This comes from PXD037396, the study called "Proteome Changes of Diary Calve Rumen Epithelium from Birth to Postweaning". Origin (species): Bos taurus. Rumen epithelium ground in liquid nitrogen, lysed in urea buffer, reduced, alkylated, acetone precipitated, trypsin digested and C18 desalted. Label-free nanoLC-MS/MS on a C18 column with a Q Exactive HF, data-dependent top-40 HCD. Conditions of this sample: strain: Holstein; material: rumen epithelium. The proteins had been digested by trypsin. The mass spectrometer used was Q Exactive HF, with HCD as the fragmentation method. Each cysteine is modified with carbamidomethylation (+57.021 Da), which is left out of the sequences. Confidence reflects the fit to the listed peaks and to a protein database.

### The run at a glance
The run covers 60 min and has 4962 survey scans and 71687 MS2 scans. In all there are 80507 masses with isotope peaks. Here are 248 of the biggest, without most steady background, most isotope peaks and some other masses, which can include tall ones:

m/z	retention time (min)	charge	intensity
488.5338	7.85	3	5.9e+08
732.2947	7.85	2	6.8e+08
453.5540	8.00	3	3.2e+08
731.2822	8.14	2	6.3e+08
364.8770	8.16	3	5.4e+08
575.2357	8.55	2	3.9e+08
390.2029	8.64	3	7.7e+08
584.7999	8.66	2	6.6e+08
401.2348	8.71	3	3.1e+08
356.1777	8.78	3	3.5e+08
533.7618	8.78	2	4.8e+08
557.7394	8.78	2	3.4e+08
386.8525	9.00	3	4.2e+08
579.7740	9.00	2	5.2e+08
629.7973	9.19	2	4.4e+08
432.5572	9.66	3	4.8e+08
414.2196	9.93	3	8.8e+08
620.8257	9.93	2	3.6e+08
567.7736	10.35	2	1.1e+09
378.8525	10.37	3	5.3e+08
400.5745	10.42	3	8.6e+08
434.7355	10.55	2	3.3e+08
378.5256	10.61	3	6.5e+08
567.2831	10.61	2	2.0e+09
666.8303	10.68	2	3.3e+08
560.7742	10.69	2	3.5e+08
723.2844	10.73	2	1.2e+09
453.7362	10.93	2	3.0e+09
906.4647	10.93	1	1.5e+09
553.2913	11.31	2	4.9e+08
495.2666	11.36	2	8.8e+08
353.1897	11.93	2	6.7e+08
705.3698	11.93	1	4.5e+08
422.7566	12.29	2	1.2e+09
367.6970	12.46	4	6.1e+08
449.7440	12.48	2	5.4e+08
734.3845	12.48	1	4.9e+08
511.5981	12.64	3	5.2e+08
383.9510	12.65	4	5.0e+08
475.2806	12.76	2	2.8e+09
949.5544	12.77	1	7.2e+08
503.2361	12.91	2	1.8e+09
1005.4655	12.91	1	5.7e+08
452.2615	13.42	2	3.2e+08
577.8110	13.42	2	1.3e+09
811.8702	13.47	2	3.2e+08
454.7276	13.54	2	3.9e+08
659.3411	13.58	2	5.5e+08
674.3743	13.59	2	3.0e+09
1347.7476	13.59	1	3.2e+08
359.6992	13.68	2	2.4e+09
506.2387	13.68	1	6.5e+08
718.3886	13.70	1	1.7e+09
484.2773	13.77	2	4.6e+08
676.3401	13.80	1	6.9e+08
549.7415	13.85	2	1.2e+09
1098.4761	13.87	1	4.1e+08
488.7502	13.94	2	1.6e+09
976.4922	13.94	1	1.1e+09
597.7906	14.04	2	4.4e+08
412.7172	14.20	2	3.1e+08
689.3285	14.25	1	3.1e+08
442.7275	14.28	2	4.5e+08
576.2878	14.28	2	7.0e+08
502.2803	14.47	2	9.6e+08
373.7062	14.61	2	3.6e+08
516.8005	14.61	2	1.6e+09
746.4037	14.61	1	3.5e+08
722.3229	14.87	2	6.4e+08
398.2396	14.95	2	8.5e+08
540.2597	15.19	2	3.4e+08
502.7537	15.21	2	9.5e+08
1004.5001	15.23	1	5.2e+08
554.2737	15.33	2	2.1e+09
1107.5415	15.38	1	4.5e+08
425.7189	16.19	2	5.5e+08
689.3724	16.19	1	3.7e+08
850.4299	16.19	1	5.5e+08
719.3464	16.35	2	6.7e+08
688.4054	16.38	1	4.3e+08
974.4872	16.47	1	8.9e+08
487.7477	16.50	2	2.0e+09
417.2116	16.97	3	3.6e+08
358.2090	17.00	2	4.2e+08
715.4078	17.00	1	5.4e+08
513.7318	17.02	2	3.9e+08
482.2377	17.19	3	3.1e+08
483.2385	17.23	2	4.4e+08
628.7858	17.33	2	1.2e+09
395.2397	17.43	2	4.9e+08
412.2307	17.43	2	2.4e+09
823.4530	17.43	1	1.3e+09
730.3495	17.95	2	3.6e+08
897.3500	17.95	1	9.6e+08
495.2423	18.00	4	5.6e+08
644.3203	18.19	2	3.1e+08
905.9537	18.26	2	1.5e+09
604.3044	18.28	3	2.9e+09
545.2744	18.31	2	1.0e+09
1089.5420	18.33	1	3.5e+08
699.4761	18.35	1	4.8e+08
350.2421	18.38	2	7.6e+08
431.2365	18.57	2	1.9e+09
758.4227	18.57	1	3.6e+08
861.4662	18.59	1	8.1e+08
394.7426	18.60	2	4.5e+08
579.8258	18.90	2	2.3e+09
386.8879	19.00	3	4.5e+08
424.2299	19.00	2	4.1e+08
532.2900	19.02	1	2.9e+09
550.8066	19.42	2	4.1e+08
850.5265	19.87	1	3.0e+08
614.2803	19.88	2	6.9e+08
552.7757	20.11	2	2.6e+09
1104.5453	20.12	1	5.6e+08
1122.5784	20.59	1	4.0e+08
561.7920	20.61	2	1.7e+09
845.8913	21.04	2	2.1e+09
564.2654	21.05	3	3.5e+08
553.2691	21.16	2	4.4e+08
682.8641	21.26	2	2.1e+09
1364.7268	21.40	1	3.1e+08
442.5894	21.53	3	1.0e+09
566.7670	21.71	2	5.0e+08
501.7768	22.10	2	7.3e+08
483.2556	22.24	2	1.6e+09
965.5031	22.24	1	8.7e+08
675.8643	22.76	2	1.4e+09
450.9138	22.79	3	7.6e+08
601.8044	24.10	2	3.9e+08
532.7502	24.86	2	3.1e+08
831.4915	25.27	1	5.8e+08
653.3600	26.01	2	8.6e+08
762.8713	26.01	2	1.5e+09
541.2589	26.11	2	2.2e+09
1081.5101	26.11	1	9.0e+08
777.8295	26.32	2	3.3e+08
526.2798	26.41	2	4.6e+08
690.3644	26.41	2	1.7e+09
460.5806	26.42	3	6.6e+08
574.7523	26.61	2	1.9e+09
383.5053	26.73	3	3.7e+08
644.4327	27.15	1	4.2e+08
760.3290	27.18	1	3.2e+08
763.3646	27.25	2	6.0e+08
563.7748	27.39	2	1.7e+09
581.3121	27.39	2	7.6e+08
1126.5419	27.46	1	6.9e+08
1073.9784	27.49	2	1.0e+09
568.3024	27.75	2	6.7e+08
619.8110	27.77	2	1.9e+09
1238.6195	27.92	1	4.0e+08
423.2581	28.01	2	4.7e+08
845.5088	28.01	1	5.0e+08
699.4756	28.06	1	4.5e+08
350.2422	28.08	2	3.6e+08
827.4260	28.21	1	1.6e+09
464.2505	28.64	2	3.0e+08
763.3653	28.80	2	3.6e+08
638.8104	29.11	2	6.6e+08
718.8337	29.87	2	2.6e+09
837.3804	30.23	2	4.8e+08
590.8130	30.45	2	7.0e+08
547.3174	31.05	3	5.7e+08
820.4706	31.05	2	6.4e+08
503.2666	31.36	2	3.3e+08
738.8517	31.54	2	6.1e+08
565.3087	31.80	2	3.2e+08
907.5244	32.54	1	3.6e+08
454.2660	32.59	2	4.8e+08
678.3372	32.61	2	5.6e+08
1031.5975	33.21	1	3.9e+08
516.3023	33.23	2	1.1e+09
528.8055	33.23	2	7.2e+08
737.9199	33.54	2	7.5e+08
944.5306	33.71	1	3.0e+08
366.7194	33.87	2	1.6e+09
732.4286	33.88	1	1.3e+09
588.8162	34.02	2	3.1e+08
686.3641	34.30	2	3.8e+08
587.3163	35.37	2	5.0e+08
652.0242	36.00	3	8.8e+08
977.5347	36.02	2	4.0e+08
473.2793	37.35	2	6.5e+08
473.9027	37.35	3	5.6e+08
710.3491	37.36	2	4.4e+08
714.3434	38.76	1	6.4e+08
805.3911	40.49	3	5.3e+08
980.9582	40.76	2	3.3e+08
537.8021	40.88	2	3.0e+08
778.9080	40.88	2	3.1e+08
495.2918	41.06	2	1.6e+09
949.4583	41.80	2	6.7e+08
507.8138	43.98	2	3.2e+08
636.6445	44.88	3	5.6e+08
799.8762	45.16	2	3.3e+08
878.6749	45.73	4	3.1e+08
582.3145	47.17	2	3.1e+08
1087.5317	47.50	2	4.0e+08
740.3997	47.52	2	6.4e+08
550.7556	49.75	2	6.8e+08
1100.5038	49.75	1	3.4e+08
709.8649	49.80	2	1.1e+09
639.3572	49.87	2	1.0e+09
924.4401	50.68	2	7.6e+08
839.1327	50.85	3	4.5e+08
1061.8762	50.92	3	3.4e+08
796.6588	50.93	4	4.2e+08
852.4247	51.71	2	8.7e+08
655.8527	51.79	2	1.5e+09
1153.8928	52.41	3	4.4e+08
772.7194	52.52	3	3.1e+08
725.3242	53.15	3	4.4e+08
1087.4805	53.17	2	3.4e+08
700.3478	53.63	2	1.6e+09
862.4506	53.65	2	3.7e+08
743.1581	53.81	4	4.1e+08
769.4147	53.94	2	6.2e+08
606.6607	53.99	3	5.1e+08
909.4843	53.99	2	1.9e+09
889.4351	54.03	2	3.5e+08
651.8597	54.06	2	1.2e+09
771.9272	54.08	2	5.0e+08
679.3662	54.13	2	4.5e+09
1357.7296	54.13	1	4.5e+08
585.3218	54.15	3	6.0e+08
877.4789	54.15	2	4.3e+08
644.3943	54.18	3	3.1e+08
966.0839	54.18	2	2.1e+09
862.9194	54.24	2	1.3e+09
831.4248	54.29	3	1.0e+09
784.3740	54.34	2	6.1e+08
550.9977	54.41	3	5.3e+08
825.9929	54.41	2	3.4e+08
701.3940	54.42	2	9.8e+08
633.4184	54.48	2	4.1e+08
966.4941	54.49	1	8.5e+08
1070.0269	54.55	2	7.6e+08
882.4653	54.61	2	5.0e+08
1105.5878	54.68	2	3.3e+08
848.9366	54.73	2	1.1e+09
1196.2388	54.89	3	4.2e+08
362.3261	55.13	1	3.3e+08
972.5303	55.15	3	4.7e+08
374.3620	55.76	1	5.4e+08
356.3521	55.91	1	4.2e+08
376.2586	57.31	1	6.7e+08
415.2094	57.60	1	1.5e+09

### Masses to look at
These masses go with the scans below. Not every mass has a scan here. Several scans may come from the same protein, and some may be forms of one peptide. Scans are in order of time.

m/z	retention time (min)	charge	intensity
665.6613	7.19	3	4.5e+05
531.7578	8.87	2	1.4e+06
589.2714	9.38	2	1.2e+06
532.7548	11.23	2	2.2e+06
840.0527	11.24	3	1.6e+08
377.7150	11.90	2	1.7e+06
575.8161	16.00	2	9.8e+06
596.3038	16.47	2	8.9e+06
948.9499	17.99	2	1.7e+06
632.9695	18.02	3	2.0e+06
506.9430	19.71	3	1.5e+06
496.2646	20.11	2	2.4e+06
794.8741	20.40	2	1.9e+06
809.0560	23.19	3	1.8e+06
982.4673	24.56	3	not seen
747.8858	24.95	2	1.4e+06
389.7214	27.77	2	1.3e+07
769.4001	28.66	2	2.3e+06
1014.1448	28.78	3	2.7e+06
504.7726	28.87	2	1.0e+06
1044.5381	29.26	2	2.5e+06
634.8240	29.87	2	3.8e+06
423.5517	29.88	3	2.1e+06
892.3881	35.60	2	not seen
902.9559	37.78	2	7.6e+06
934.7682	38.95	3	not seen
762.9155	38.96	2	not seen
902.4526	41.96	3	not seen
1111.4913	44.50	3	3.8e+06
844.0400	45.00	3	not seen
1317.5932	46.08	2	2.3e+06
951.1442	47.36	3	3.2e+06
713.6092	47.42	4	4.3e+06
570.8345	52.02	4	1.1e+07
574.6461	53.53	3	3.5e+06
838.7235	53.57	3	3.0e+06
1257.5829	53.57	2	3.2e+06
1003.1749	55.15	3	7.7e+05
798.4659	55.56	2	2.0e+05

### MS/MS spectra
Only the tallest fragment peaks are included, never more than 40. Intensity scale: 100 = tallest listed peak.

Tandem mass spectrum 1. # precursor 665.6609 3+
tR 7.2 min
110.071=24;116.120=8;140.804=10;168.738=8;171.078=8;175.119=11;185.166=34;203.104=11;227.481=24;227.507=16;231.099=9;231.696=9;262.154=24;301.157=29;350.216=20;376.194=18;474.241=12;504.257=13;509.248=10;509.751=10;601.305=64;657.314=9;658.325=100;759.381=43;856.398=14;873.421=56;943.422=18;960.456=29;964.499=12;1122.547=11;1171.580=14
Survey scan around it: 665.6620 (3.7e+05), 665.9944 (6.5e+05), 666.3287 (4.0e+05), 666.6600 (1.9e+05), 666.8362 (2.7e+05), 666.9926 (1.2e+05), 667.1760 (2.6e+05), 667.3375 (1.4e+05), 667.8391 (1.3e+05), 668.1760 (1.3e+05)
Ranked matches:
* VLHKNEENASNTGPQNSR	very strong
From: MKI67 FHA domain-interacting nucleolar phosphoprotein (NIFK, Q3SZM1)
Labelled peaks:
175.119	y1
262.154	y2
376.194	y3
504.257	y4
601.305	y5
301.157	y5++
658.325	y6
759.381	y7
873.421	y8
960.456	y9
350.216	b3
964.499	b8
1122.547	b10
856.398	y8-NH3
943.422	y9-NH3
474.241	b8-NH3++
509.751	b9-NH3++
185.166	a2
509.248	int HKNE
110.071	H immonium

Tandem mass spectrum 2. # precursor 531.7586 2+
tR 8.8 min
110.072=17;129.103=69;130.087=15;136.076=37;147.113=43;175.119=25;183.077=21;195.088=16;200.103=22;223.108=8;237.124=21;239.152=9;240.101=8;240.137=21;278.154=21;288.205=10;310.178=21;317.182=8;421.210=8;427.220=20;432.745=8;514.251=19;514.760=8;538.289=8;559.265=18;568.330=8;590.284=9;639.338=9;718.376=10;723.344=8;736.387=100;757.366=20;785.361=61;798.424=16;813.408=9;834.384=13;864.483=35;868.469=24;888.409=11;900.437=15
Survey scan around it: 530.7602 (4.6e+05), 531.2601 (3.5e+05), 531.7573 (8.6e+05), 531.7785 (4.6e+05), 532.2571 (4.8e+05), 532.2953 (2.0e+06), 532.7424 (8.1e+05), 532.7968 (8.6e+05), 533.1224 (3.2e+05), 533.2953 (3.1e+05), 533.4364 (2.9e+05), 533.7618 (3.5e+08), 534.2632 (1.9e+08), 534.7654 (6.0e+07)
Ranked matches:
* RPMSSPEMK	strong
From: Host cell factor 1 (HCFC1, E1BGF3)
Labelled peaks:
147.113	y1
278.154	y2
559.265	b5
785.361	b7
129.103	y1-H2O
130.087	y1-NH3
888.409	y8-H2O
757.366	a7

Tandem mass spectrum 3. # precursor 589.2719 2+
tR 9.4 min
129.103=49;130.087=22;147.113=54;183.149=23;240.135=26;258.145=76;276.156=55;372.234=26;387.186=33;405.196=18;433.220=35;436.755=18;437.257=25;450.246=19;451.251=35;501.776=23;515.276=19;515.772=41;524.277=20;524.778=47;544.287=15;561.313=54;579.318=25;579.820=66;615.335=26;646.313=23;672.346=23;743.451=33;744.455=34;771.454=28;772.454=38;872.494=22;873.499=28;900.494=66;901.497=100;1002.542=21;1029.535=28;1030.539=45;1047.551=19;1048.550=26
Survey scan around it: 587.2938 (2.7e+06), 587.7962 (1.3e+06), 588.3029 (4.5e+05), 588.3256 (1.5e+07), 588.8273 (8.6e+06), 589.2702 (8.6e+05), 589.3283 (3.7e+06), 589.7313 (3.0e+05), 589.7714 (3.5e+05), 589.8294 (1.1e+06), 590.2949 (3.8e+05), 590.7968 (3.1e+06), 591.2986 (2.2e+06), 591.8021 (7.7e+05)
Ranked matches:
* VDSTEAAAEER	weak
From: Family with sequence similarity 83 member H (FAM83H, A0A3Q1M4P9), if the peptide is right
Labelled peaks:
646.313	y6
Likely interfering peptide: RFEKPLEEK [z=2] - y1 147.113, y2 276.156, y3 405.196, b3 433.220, b4 561.313, y5 615.335, b6 771.454, b7 900.494, b8 1029.535

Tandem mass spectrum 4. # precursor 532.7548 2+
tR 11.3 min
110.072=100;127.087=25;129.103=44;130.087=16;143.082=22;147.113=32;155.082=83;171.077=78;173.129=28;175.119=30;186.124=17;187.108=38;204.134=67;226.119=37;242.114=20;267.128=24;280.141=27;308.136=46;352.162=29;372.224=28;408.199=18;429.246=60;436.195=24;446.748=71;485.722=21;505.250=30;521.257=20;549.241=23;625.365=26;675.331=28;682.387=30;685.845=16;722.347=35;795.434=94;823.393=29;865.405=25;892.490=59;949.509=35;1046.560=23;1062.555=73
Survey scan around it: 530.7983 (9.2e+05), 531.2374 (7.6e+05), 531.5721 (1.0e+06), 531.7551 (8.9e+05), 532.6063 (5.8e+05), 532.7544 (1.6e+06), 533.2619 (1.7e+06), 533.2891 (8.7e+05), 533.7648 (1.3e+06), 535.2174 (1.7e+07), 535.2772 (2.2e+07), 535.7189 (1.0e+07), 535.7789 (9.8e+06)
Ranked matches:
* GSPTSAYPER	strong
From: Family with sequence similarity 83 member H (FAM83H, A0A3Q1M4P9)
Labelled peaks:
175.119	y1
722.347	y6
823.393	y7
242.114	b3

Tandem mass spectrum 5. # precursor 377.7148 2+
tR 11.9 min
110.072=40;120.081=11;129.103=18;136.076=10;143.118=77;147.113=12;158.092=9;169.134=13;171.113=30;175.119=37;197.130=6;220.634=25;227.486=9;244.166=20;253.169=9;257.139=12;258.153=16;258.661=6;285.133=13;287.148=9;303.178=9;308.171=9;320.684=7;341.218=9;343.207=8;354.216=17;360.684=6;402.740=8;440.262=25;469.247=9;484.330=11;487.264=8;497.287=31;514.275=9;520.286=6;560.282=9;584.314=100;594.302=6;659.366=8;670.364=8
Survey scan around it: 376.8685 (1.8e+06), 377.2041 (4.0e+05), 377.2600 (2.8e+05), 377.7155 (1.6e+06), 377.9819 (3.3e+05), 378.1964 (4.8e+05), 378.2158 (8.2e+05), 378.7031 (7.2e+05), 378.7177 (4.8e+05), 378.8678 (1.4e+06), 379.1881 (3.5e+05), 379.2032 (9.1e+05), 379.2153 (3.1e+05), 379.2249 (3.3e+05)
Ranked matches:
* GLSGPARP	strong
From: Catechol O-methyltransferase (COMT, A7MBI7)
Labelled peaks:
343.207	y3
440.262	y4
220.634	y4++
497.287	y5
584.314	y6
171.113	b2
143.118	a2

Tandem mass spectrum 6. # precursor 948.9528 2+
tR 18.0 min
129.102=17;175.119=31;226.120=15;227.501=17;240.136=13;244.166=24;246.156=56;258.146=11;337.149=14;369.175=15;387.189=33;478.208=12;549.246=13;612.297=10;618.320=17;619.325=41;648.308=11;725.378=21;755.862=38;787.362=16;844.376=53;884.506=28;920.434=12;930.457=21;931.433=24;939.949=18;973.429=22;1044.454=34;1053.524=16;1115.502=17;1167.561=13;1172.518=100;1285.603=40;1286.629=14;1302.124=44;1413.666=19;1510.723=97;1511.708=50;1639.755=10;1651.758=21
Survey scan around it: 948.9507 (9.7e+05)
Ranked matches:
* KEEPGALGAAEGPAEEDAR	very strong
From: Family with sequence similarity 83 member H (FAM83H, A0A3Q1M4P9)
Labelled peaks:
175.119	y1
246.156	y2
787.362	y7
844.376	y8
973.429	y9
1044.454	y10
1115.502	y11
1172.518	y12
1285.603	y13
1413.666	y15
1510.723	y16
755.862	y16++
1639.755	y17
258.146	b2
387.189	b3
612.297	b6
725.378	b7
1053.524	b11
1651.758	b17
478.208	y9-H2O++
549.246	y11-H2O++
240.136	b2-H2O
369.175	b3-H2O
939.949	p-H2O++
226.120	int PGA

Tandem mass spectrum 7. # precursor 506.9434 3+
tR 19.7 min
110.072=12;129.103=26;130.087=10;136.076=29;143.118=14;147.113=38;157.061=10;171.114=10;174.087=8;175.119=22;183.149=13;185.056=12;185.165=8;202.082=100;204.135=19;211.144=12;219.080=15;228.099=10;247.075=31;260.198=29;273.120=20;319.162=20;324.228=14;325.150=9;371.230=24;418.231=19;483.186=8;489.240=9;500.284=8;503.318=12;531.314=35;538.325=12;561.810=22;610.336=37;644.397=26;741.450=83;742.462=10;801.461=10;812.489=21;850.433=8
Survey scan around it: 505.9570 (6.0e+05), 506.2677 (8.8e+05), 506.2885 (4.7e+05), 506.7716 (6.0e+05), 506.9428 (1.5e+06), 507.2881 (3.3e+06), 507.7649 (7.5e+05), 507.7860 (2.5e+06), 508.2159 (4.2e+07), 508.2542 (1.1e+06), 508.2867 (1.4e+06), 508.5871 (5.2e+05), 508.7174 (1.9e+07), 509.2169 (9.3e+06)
Ranked matches:
* GLEPGGAPRPNLGQR	strong
From: Family with sequence similarity 83 member H (FAM83H, A0A3Q1M4P9)
Labelled peaks:
175.119	y1
561.810	y11++
610.336	y12++
171.114	b2
418.231	b9++
143.118	a2
Likely interfering peptide: SNAPILVDGK [z=2] - y1 147.113, b2 202.082, y2 204.135, b3 273.120, y3 319.162, y5 531.314, y6 644.397, y7 741.450, y8 812.489

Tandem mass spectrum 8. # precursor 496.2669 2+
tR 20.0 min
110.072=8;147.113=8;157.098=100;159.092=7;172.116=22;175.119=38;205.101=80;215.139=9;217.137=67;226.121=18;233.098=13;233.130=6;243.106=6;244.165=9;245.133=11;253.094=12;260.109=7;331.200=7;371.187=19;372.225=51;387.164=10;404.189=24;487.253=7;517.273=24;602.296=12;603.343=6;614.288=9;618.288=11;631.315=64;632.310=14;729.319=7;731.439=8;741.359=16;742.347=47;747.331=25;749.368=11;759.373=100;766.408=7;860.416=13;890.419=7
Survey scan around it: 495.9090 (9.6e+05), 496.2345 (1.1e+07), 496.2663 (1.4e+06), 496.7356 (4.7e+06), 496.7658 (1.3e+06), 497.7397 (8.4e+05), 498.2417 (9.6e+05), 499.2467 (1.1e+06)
Ranked matches:
* GAPYNALTGK	very weak
From: Neudesin (NENF, Q1JQA5), if the peptide is right
Labelled peaks:
147.113	y1
603.343	y6
766.408	y7
226.121	b3
749.368	y7-NH3
487.253	p-H2O++
Likely interfering peptide: MLEMDPQK [z=2] - b2 245.133, y3 372.225, y5 618.288, y6 747.331, y7 860.416

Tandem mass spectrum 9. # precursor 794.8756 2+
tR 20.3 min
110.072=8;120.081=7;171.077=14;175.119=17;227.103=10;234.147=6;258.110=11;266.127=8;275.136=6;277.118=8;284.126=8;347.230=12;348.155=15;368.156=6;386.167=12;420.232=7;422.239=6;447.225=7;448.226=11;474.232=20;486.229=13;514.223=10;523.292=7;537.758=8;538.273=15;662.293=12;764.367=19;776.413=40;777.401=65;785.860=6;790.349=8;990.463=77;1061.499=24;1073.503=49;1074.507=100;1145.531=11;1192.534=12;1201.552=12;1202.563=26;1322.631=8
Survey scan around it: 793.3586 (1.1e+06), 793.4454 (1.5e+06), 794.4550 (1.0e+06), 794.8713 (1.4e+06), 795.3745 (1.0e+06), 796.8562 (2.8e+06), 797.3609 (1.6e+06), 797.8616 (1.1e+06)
Ranked matches:
* LGPEMAPEPEPEHR	strong
From: Family with sequence similarity 83 member H (FAM83H, A0A3Q1M4P9)
Labelled peaks:
175.119	y1
538.273	y4
764.367	y6
990.463	y8
1061.499	y9
1192.534	y10
284.126	int GPE
110.072	H immonium

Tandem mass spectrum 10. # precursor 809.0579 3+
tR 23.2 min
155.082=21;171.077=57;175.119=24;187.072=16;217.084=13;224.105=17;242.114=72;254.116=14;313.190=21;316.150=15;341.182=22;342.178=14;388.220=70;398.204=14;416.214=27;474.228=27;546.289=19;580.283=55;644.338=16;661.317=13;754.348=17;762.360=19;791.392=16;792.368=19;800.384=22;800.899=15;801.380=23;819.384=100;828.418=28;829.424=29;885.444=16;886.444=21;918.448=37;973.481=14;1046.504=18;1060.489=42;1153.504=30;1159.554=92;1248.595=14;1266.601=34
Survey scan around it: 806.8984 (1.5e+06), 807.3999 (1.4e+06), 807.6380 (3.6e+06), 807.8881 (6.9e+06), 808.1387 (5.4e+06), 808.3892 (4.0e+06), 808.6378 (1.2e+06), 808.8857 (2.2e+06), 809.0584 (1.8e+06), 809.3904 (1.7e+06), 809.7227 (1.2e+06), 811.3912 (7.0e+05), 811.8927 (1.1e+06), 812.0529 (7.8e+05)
Ranked matches:
* GETGPP[Oxidation]GP[Oxidation]VGSQGLP[Oxidation]GAVGTDGTP[Oxidation]GAK	very weak
* GETGP[Oxidation]P[Oxidation]GPVGSQGLP[Oxidation]GAVGTDGTP[Oxidation]GAK	very weak
From: Collagen type V alpha 2 chain (COL5A2, F1N2Y2), if the peptide is right
Labelled peaks under the best match:
388.220	y4
546.289	y6
661.317	y7
762.360	y8
819.384	y9
918.448	y10
1046.504	y12
1159.554	y13
580.283	y13++
801.380	y18++
187.072	b2
1153.504	b13
1266.601	b14
1248.595	b14-H2O
155.082	int GP
171.077	int P[Oxidation]G
242.114	int P[Oxidation]GA
341.182	int GLP[Oxidation]G
398.204	int P[Oxidation]GAVG

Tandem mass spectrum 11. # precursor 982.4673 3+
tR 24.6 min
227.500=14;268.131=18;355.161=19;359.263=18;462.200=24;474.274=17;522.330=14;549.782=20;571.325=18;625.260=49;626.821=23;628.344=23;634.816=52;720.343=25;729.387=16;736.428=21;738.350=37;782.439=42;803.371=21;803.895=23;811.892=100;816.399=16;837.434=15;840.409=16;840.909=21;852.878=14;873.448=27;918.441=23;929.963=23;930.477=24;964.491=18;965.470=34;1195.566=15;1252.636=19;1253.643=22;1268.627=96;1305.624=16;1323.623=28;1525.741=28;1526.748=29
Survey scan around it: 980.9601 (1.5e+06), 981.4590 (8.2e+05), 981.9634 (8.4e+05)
Ranked matches:
* GPTGSP[Oxidation]GTSGPP[Oxidation]GLAGPP[Oxidation]GSP[Oxidation]GPQGSTGP[Oxidation]P[Oxidation]GIR	very weak
From: Collagen type V alpha 2 chain (COL5A2, F1N2Y2), if the peptide is right
Labelled peaks:
571.325	y5
628.344	y6
729.387	y7
873.448	y9
549.782	y11++
1268.627	y13
634.816	y13++
1525.741	y16
811.892	y17++
840.409	y18++
1195.566	b14
1323.623	b16
803.371	y17-NH3++
1305.624	b16-H2O
268.131	int GPP[Oxidation]
355.161	int SGPP[Oxidation]
840.909	y18++ isotope
1526.748	y16 isotope

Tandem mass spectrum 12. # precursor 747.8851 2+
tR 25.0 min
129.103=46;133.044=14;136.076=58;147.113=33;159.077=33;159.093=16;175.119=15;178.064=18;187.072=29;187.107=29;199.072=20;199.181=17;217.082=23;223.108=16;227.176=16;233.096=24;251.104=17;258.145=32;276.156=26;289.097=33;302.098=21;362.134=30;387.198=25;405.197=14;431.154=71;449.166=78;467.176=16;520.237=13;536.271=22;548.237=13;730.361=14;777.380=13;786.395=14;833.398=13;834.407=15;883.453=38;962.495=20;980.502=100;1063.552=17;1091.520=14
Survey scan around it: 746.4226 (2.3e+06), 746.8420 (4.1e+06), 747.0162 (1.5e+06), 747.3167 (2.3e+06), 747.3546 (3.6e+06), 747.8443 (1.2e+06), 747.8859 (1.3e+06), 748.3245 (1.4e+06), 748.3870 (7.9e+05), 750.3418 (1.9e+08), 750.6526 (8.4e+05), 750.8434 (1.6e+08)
Ranked matches:
* ILCQPPPEIQN[Deamidated]GK	moderate
* ILCQPPPEIQ[Deamidated]NGK	very weak
From: Membrane cofactor protein (CD46, F1N4W4)
Labelled peaks under the best match:
147.113	y1
786.395	y7
883.453	y8
980.502	y9
227.176	b2
129.103	y1-H2O
187.107	y2-NH3
962.495	y9-H2O
199.181	a2
133.044	C(cam) immonium

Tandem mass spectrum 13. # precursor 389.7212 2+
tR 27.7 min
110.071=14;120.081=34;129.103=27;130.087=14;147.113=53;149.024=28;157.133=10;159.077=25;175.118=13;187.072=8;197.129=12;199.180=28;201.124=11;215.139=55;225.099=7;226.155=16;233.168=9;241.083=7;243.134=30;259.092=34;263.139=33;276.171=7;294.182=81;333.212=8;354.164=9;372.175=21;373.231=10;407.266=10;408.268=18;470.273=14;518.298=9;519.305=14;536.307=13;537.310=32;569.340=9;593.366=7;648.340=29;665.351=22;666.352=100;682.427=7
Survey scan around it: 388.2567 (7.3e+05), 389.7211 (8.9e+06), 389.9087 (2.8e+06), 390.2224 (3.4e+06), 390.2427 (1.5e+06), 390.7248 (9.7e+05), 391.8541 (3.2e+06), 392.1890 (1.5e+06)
Ranked matches: unassigned

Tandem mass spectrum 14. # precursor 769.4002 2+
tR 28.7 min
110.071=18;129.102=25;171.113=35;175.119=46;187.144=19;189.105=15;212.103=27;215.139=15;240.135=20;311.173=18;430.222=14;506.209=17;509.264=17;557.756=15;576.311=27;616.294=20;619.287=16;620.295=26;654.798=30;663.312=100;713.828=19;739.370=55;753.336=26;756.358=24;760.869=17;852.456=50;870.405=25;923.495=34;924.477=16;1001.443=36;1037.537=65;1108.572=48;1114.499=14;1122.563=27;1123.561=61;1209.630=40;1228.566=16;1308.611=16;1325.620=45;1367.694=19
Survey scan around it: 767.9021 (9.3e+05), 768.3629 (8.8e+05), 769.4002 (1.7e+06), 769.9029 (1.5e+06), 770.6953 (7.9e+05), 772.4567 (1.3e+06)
Ranked matches:
* VASATANALYSSNLR	very strong
From: Family with sequence similarity 83 member H (FAM83H, A0A3Q1M4P9)
Labelled peaks:
175.119	y1
576.311	y5
739.370	y6
852.456	y7
923.495	y8
1037.537	y9
1108.572	y10
1209.630	y11
1367.694	y13
171.113	b2
240.135	b3-H2O
311.173	b4-H2O

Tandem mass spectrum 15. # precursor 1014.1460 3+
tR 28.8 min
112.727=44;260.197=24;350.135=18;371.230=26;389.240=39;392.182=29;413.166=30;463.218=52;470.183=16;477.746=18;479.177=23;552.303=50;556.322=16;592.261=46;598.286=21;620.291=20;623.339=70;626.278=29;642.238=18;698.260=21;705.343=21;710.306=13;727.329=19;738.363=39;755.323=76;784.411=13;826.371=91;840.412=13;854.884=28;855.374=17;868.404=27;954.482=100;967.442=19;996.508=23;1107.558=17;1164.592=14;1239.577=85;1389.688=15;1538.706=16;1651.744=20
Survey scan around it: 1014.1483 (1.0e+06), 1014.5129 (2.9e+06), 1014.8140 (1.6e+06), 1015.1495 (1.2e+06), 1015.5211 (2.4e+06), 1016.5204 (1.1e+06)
Ranked matches:
* GPQGLQGQQGGVGPAGP[Oxidation]P[Oxidation]GEP[Oxidation]GDP[Oxidation]GPMGPVGAR	weak
From: Collagen type V alpha 2 chain (COL5A2, F1N2Y2), if the peptide is right
Labelled peaks:
556.322	y6
784.411	y8
954.482	y10
477.746	y10++
1239.577	y13
620.291	y13++
1538.706	y16
1651.744	y17
826.371	y17++
854.884	y18++
967.442	y21++
1107.558	b12
1164.592	b13
1389.688	b16
413.166	int P[Oxidation]P[Oxidation]GE

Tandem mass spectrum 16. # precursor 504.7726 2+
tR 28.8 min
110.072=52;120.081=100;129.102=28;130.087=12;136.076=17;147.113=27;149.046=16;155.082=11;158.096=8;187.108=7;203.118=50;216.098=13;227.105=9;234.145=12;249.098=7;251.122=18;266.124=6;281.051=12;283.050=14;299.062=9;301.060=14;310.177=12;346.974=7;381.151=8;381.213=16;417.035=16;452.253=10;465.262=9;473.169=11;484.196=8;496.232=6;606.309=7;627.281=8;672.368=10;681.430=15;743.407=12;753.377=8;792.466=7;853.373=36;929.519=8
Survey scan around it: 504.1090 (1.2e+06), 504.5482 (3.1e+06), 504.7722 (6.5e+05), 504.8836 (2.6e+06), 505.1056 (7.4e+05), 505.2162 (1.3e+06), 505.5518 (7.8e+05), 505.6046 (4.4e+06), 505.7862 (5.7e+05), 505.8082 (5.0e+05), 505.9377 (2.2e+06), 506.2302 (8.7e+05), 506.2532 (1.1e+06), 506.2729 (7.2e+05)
Ranked matches:
* GVVFDVTSGK	strong
From: Neudesin (NENF, Q1JQA5)
Labelled peaks:
147.113	y1
606.309	y6
753.377	y7
130.087	y1-NH3
187.108	y2-NH3
129.102	a2
120.081	F immonium
Likely interfering peptide: TNEQIHQLVAAYK [z=3] - b2 216.098, y2 310.177, y3 381.213, y4 452.253, y7 792.466, y8 929.519

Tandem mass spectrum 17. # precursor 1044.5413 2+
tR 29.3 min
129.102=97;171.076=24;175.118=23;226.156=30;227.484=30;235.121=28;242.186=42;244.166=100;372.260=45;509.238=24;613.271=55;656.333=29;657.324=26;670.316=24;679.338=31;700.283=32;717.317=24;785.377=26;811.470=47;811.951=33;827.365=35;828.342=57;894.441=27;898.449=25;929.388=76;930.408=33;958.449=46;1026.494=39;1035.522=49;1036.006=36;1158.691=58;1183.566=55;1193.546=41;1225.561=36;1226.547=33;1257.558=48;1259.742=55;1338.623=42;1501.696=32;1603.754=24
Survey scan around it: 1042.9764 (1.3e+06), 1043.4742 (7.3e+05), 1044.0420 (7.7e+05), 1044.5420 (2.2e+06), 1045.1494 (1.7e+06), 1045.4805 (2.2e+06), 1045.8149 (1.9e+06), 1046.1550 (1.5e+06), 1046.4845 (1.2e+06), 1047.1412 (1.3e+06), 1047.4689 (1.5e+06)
Ranked matches:
* YGMNPHQTPAQLYTLKPK isolated at M+1	very strong
From: Bifunctional purine biosynthesis protein ATIC (ATIC, Q0VCK0)
Labelled peaks:
244.166	y2
372.260	y3
1158.691	y10
1259.742	y11
811.470	y14++
700.283	b6
828.342	b7
929.388	b8
1225.561	b11
613.271	b11++
1338.623	b12
1501.696	b13
129.102	y1-H2O
226.156	y2-H2O
1035.522	p-NH3++
235.121	int PH
242.186	int LK

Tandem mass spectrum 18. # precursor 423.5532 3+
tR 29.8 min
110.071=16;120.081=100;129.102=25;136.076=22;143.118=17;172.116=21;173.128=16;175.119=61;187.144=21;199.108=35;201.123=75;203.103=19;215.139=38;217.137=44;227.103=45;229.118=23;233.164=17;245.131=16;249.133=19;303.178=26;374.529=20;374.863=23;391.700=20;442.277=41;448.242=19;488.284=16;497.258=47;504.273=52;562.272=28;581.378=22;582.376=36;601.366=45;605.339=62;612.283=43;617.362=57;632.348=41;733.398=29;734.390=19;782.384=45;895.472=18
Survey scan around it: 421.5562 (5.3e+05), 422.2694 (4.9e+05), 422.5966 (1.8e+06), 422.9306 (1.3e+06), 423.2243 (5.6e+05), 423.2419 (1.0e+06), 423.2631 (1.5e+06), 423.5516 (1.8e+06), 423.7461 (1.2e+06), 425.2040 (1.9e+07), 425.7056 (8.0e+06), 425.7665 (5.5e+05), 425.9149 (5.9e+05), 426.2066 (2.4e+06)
Ranked matches:
* FPELGLDGHQR	very strong
From: Family with sequence similarity 83 member H (FAM83H, A0A3Q1M4P9)
Labelled peaks:
175.119	y1
303.178	y2
497.258	y4
249.133	y4++
612.283	y5
782.384	y7
391.700	y7++
895.472	y8
448.242	y8++
374.529	y10+++
245.131	b2
217.137	a2
110.071	H immonium
120.081	F immonium
374.863	y10+++ isotope

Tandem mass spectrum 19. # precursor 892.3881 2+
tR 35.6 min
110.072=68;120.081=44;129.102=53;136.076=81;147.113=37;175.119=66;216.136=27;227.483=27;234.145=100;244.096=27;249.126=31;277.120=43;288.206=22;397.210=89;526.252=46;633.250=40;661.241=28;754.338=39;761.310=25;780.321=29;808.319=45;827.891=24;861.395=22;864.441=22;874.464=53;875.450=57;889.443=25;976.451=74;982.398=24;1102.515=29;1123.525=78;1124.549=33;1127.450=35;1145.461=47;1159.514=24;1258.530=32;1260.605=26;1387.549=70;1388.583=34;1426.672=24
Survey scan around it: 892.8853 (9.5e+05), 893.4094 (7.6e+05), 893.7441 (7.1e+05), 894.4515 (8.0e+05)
Ranked matches:
* FECSHFSSYLEYSK	very strong
From: Catechol O-methyltransferase (COMT, A7MBI7)
Labelled peaks:
147.113	y1
234.145	y2
397.210	y3
526.252	y4
889.443	y7
976.451	y8
1123.525	y9
1260.605	y10
754.338	y12++
277.120	b2
661.241	b5
808.319	b6
1258.530	b10
1387.549	b11
129.102	y1-H2O
216.136	y2-H2O
249.126	a2
633.250	a5
780.321	a6
110.072	H immonium
120.081	F immonium
136.076	Y immonium

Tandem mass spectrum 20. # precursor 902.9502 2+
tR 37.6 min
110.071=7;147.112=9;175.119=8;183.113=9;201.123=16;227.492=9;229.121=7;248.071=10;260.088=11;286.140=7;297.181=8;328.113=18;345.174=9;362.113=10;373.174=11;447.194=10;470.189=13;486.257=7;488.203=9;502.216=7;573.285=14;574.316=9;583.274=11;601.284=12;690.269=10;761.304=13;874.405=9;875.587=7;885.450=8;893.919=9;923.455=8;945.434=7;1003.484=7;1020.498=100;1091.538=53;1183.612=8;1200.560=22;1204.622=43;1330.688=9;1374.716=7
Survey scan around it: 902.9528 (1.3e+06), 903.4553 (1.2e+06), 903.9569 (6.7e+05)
Ranked matches:
* EVSDGIIAPGYENEALK	very strong
From: Bifunctional purine biosynthesis protein ATIC (ATIC, Q0VCK0)
Labelled peaks:
147.112	y1
574.316	y5
923.455	y8
1020.498	y9
1091.538	y10
1204.622	y11
1374.716	y13
229.121	b2
488.203	b5
601.284	b6
1003.484	y9-NH3
470.189	b5-H2O
583.274	b6-H2O
201.123	a2
573.285	a6
260.088	int SDG
286.140	int DGI
373.174	int SDGI
690.269	int PGYENE

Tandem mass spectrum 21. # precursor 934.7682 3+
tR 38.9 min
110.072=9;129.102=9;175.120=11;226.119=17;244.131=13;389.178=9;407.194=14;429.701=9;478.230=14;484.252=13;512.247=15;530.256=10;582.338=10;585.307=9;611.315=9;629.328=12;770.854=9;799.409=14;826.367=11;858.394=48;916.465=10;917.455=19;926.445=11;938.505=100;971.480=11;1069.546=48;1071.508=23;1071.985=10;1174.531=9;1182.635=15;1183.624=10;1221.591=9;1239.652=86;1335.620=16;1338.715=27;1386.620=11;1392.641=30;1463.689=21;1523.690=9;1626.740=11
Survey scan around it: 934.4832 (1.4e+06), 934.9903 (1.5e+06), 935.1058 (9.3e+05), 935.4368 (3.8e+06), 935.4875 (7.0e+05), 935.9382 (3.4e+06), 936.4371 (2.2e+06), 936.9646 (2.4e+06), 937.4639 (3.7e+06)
Ranked matches:
* KKN[Deamidated]GNYCVLQMDQSYIPDENEVR isolated at M+1	weak
* KKNGN[Deamidated]YCVLQMDQSYIPDENEVR isolated at M+1	very weak
From: Bifunctional purine biosynthesis protein ATIC (ATIC, Q0VCK0), if the peptide is right
Labelled peaks under the best match:
175.120	y1
858.394	y7
429.701	y7++
971.480	y8
129.102	b2++

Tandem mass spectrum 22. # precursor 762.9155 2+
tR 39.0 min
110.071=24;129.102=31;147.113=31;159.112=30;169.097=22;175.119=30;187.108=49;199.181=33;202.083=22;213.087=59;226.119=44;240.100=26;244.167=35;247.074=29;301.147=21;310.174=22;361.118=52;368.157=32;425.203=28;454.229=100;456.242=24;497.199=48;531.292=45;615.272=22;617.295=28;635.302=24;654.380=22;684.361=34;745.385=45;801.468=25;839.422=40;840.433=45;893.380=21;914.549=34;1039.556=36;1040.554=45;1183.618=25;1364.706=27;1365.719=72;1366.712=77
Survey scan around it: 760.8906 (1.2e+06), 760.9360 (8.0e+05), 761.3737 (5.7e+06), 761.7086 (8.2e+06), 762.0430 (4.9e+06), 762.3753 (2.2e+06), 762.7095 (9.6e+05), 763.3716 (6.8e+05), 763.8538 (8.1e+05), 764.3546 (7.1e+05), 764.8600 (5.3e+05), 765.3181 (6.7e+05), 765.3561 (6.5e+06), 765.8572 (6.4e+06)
Ranked matches:
* SVADLSAVQVVPDPK	strong
From: Transforming acidic coiled-coil containing protein 2 (TACC2, A0A3Q1N9Q2)
Labelled peaks:
147.113	y1
244.167	y2
456.242	y4
654.380	y6
187.108	b2
129.102	y1-H2O
169.097	b2-H2O
159.112	a2

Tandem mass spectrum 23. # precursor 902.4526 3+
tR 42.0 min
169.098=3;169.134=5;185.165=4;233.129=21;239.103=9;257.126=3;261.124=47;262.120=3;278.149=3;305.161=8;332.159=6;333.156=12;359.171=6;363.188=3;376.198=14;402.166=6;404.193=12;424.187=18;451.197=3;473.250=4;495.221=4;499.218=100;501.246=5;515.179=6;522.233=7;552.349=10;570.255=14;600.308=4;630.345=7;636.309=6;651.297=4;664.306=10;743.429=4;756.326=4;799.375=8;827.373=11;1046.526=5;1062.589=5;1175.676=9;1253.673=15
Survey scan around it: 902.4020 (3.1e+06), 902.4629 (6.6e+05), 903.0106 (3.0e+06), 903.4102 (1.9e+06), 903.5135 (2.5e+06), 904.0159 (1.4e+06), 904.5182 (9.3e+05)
Ranked matches:
* LVSPETEASEESLQFSLEKPAAGER isolated at M+1	weak
From: TP53-binding protein 1 (TP53BP1, E1BDS6), if the peptide is right
Labelled peaks:
600.308	y6
185.165	a2

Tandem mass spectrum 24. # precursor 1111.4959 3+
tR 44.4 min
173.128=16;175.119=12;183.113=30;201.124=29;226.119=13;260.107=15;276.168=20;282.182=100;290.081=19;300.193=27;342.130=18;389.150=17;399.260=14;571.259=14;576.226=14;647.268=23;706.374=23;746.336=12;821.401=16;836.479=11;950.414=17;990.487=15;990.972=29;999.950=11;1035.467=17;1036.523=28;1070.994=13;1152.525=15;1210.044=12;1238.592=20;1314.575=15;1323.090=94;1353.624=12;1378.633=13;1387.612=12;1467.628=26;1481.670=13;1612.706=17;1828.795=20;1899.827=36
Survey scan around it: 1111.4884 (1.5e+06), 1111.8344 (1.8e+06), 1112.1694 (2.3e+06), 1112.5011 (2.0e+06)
Ranked matches:
* VTVVCEPEDYAAVASEMQDSDSKDTSLETR	very strong
From: Bifunctional purine biosynthesis protein ATIC (ATIC, Q0VCK0)
Labelled peaks:
175.119	y1
276.168	y2
706.374	y6
821.401	y7
1036.523	y9
1238.592	y11
1353.624	y12
1481.670	y13
1612.706	y14
1828.795	y16
1899.827	y17
950.414	y17++
999.950	y18++
1035.467	y19++
1070.994	y20++
1152.525	y21++
1210.044	y22++
1323.090	y24++
1387.612	y25++
1467.628	y26++
201.124	b2
300.193	b3
399.260	b4
1314.575	y24-NH3++
183.113	b2-H2O
282.182	b3-H2O
173.128	a2
260.107	int VC
290.081	int CE
342.130	int PED
389.150	int VCE
647.268	int PEDYAA

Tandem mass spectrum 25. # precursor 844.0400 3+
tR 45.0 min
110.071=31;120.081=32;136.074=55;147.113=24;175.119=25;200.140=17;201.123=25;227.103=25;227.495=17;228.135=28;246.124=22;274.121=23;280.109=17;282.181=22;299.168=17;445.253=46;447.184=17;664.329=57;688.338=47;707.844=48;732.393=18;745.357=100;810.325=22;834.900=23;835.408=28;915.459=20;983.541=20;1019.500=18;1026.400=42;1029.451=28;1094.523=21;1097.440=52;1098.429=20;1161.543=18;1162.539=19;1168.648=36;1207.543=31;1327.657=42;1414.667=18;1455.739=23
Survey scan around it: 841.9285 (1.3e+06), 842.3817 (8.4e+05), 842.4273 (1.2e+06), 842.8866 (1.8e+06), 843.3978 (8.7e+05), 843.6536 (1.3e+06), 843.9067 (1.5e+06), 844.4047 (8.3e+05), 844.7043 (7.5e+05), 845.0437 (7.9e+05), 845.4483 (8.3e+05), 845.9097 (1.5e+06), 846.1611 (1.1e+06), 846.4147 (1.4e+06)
Compared with scan 24, the neutral mass is about 802.37 Da lighter. Shared peaks include scan 24's b2. Moved by the same mass: that scan's y14 to 810.325 (y7 here), y17 to 1097.440 (y10 here).
Ranked matches:
* VTVVCEPEDYAAVASEMQDSDSK	strong
From: Bifunctional purine biosynthesis protein ATIC (ATIC, Q0VCK0)
Labelled peaks:
147.113	y1
810.325	y7
1026.400	y9
1097.440	y10
201.123	b2
688.338	b6
1029.451	b9
282.181	b3-H2O
136.074	Y immonium

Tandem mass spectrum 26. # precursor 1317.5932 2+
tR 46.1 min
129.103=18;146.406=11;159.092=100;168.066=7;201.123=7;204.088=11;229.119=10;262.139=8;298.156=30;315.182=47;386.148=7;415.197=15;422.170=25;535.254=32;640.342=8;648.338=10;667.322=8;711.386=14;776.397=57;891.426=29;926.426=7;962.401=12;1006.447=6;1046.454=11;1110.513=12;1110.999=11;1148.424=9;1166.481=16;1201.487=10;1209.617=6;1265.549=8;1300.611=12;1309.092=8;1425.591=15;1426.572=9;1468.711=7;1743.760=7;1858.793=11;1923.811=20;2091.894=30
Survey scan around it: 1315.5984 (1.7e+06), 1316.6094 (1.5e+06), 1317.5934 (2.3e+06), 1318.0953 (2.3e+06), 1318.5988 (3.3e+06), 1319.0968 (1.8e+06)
Ranked matches:
* DIWKPAPCQICVCDN[Deamidated]GAILCDK	very strong
From: Collagen type V alpha 2 chain (COL5A2, F1N2Y2)
Labelled peaks:
262.139	y2
422.170	y3
535.254	y4
648.338	y5
776.397	y7
891.426	y8
1006.447	y9
1166.481	y10
1265.549	y11
1425.591	y12
1923.811	y16
962.401	y16++
2091.894	y18
1046.454	y18++
1110.513	y19++
229.119	b2
415.197	b3
640.342	b5
711.386	b6
1209.617	b10
1468.711	b12
1743.760	b14
1858.793	b15
129.103	y1-H2O
201.123	a2
1309.092	p-NH3++
315.182	int WK
386.148	int PCQ
667.322	int PAPCQI
159.092	W immonium

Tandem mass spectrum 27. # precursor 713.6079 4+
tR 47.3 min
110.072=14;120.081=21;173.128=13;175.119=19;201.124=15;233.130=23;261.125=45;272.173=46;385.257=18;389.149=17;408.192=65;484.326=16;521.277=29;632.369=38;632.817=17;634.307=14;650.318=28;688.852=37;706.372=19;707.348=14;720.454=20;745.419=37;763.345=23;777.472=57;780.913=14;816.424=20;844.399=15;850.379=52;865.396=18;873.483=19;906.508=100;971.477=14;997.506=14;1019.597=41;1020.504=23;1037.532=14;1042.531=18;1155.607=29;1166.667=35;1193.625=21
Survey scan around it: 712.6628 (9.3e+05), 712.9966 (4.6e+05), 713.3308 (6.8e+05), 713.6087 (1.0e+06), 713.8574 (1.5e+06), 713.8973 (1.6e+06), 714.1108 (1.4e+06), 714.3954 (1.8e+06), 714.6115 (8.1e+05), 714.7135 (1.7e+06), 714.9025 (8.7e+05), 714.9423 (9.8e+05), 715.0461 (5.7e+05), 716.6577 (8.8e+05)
Ranked matches:
* VNKHPDPTTLCLIAAEAGLSEEETQK	strong
From: Homeodomain-only protein (HOPX, Q8MJD5)
Labelled peaks:
634.307	y5
763.345	y6
850.379	y7
688.852	b12++
780.913	b14++
816.424	b15++
110.072	H immonium

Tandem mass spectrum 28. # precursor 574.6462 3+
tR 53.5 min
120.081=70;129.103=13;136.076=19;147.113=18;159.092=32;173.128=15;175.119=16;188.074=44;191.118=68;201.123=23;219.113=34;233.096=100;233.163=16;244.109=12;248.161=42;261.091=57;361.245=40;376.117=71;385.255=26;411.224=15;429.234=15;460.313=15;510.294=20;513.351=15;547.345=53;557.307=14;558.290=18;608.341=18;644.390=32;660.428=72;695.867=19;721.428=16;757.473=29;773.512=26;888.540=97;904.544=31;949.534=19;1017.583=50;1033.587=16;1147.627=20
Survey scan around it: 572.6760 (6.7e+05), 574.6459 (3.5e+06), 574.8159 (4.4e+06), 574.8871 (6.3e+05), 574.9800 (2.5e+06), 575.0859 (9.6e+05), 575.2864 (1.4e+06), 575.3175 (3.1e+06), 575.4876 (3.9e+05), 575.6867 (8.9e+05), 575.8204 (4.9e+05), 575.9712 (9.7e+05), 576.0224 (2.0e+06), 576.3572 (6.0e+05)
Ranked matches:
* AFIGWNEFIMKPIR	very strong
From: a variant or close relative of Catechol O-methyltransferase (COMT, A7MBI7)
Labelled peaks:
175.119	y1
385.255	y3
513.351	y4
644.390	y5
757.473	y6
904.544	y7
1033.587	y8
1147.627	y9
695.867	y11++
219.113	b2
191.118	a2
120.081	F immonium
159.092	W immonium
Likely interfering peptide: MEDILSVLTK [z=2] - y1 147.113, y2 248.161, b2 261.091, y3 361.245, b3 376.117, y4 460.313, y5 547.345, y6 660.428, y7 773.512, y8 888.540, y9 1017.583

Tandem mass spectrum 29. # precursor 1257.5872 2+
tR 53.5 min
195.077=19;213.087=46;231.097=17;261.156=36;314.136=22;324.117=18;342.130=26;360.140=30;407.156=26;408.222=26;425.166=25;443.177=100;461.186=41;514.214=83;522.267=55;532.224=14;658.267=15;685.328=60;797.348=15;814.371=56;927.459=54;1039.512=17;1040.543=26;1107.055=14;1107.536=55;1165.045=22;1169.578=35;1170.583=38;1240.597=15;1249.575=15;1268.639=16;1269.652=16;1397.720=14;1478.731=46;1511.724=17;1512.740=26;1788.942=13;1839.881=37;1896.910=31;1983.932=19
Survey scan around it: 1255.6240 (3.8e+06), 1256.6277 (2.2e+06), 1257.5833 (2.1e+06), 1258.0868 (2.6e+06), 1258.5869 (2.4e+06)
Ranked matches:
* [Acetyl]-STETASGPTEDQVEILEYNFNK	very strong
From: Homeodomain-only protein (HOPX, Q8MJD5)
Labelled peaks:
261.156	y2
408.222	y3
522.267	y4
685.328	y5
814.371	y6
927.459	y7
1040.543	y8
1169.578	y9
1268.639	y10
1511.724	y12
231.097	b2
360.140	b3
461.186	b4
532.224	b5
797.348	y6-NH3
213.087	b2-H2O
342.130	b3-H2O
443.177	b4-H2O
514.214	b5-H2O
658.267	b7-H2O
407.156	int EYN
1170.583	y9 isotope
1269.652	y10 isotope

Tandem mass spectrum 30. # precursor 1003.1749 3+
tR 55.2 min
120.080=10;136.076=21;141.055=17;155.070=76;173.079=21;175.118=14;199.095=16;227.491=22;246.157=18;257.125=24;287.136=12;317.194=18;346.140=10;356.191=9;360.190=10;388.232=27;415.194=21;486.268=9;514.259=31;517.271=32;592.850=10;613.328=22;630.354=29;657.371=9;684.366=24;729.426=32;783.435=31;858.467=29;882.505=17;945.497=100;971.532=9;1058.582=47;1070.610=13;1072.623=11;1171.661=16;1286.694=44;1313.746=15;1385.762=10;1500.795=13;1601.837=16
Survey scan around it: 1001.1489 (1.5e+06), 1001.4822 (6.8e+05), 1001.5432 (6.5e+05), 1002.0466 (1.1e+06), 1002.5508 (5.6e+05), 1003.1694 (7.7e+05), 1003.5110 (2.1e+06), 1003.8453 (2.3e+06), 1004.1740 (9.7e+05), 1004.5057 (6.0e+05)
Ranked matches:
* SAQQVVAVVMDMFTDVDLLSEVLEAAAR	very strong
From: Family with sequence similarity 83 member H (FAM83H, A0A3Q1M4P9)
Labelled peaks:
175.118	y1
246.157	y2
317.194	y3
388.232	y4
517.271	y5
630.354	y6
729.426	y7
858.467	y8
945.497	y9
1058.582	y10
1171.661	y11
1286.694	y12
1385.762	y13
1500.795	y14
1601.837	y15
287.136	b3
415.194	b4
514.259	b5
613.328	b6
684.366	b7
783.435	b8
882.505	b9
486.268	a5
257.125	int QQ
346.140	int VMD
356.191	int QQV
120.080	F immonium

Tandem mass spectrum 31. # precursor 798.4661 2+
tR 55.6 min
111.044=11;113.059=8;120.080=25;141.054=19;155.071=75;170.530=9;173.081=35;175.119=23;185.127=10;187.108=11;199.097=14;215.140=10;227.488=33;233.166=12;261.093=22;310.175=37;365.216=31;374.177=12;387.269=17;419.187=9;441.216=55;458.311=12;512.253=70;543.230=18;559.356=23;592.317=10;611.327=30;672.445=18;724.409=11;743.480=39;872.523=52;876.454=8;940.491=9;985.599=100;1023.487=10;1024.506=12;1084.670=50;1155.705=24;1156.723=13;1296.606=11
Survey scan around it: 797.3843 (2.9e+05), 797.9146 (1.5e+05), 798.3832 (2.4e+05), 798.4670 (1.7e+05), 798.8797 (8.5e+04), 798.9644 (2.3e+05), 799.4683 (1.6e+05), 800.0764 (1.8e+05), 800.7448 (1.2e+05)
Ranked matches:
* [Gln->pyro-Glu]-QVVMAVLEALTAVLR	very strong
From: Importin 4 (IPO4, A0A3Q1N3C7)
Labelled peaks:
175.119	y1
387.269	y3
458.311	y4
559.356	y5
672.445	y6
743.480	y7
872.523	y8
985.599	y9
1084.670	y10
1155.705	y11
310.175	b3
441.216	b4
512.253	b5
611.327	b6
724.409	b7
185.127	int AL
215.140	int LT

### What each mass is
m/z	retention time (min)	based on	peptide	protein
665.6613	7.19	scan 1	VLHKNEENASNTGPQNSR	NIFK
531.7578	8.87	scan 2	RPMSSPEMK	HCFC1
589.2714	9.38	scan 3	VDSTEAAAEER (uncertain)	FAM83H, if the peptide is right
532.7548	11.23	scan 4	GSPTSAYPER	FAM83H
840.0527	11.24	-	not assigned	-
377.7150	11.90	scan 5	GLSGPARP	COMT
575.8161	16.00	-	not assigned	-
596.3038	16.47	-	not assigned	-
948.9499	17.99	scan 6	KEEPGALGAAEGPAEEDAR	FAM83H
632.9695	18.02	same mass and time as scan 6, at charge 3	KEEPGALGAAEGPAEEDAR	FAM83H
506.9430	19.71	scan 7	GLEPGGAPRPNLGQR	FAM83H
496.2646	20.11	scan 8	GAPYNALTGK (only a guess)	NENF, if the peptide is right
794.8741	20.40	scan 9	LGPEMAPEPEPEHR	FAM83H
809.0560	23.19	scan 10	GETGPP[Oxidation]GP[Oxidation]VGSQGLP[Oxidation]GAVGTDGTP[Oxidation]GAK (only a guess)	COL5A2, if the peptide is right
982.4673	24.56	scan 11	GPTGSP[Oxidation]GTSGPP[Oxidation]GLAGPP[Oxidation]GSP[Oxidation]GPQGSTGP[Oxidation]P[Oxidation]GIR (only a guess)	COL5A2, if the peptide is right
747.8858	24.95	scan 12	ILCQPPPEIQN[Deamidated]GK (site uncertain)	CD46
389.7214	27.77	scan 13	not assigned	-
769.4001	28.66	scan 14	VASATANALYSSNLR	FAM83H
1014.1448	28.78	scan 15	GPQGLQGQQGGVGPAGP[Oxidation]P[Oxidation]GEP[Oxidation]GDP[Oxidation]GPMGPVGAR (only a guess)	COL5A2, if the peptide is right
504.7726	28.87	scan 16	GVVFDVTSGK	NENF
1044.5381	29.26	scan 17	YGMNPHQTPAQLYTLKPK isolated at M+1	ATIC
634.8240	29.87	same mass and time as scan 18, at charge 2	FPELGLDGHQR	FAM83H
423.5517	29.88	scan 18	FPELGLDGHQR	FAM83H
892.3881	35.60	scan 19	FECSHFSSYLEYSK	COMT
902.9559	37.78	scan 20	EVSDGIIAPGYENEALK	ATIC
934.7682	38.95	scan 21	KKN[Deamidated]GNYCVLQMDQSYIPDENEVR isolated at M+1 (only a guess)	ATIC, if the peptide is right
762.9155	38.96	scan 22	SVADLSAVQVVPDPK	TACC2
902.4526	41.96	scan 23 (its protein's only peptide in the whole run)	LVSPETEASEESLQFSLEKPAAGER isolated at M+1 (only a guess)	TP53BP1, if the peptide is right (rests on one peptide)
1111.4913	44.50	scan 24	VTVVCEPEDYAAVASEMQDSDSKDTSLETR	ATIC
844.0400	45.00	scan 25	VTVVCEPEDYAAVASEMQDSDSK	ATIC
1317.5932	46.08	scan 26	DIWKPAPCQICVCDN[Deamidated]GAILCDK	COL5A2
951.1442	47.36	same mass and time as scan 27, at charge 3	VNKHPDPTTLCLIAAEAGLSEEETQK	HOPX
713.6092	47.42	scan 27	VNKHPDPTTLCLIAAEAGLSEEETQK	HOPX
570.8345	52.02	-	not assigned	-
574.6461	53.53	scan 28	AFIGWNEFIMKPIR	a variant or close relative of COMT
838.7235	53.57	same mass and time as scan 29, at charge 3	[Acetyl]-STETASGPTEDQVEILEYNFNK	HOPX
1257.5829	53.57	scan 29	[Acetyl]-STETASGPTEDQVEILEYNFNK	HOPX
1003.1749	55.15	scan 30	SAQQVVAVVMDMFTDVDLLSEVLEAAAR	FAM83H
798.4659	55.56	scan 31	[Gln->pyro-Glu]-QVVMAVLEALTAVLR	IPO4

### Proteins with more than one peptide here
- Scans 4, 6, 7, 9, 14, 18 and 30: 7 peptides of Family with sequence similarity 83 member H (FAM83H, A0A3Q1M4P9). These scans cover residues 337-364, 689-699, 725-739, 748-761, 1095-1104, 1216-1230 and 1335-1353 of its 1372 residues. Scan 3 may belong here too.
- Scans 5, 19 and 28: 3 peptides of Catechol O-methyltransferase (COMT, A7MBI7) or of its close relatives.
- Scans 17, 20, 24 and 25: 4 peptides of Bifunctional purine biosynthesis protein ATIC (ATIC, Q0VCK0). These scans cover residues 142-171, 208-225 and 336-352 of its 592 residues. Scan 21 may belong here too.
- Scans 27 and 29: 2 peptides of Homeodomain-only protein (HOPX, Q8MJD5). These scans cover residues 2-49 of its 73 residues.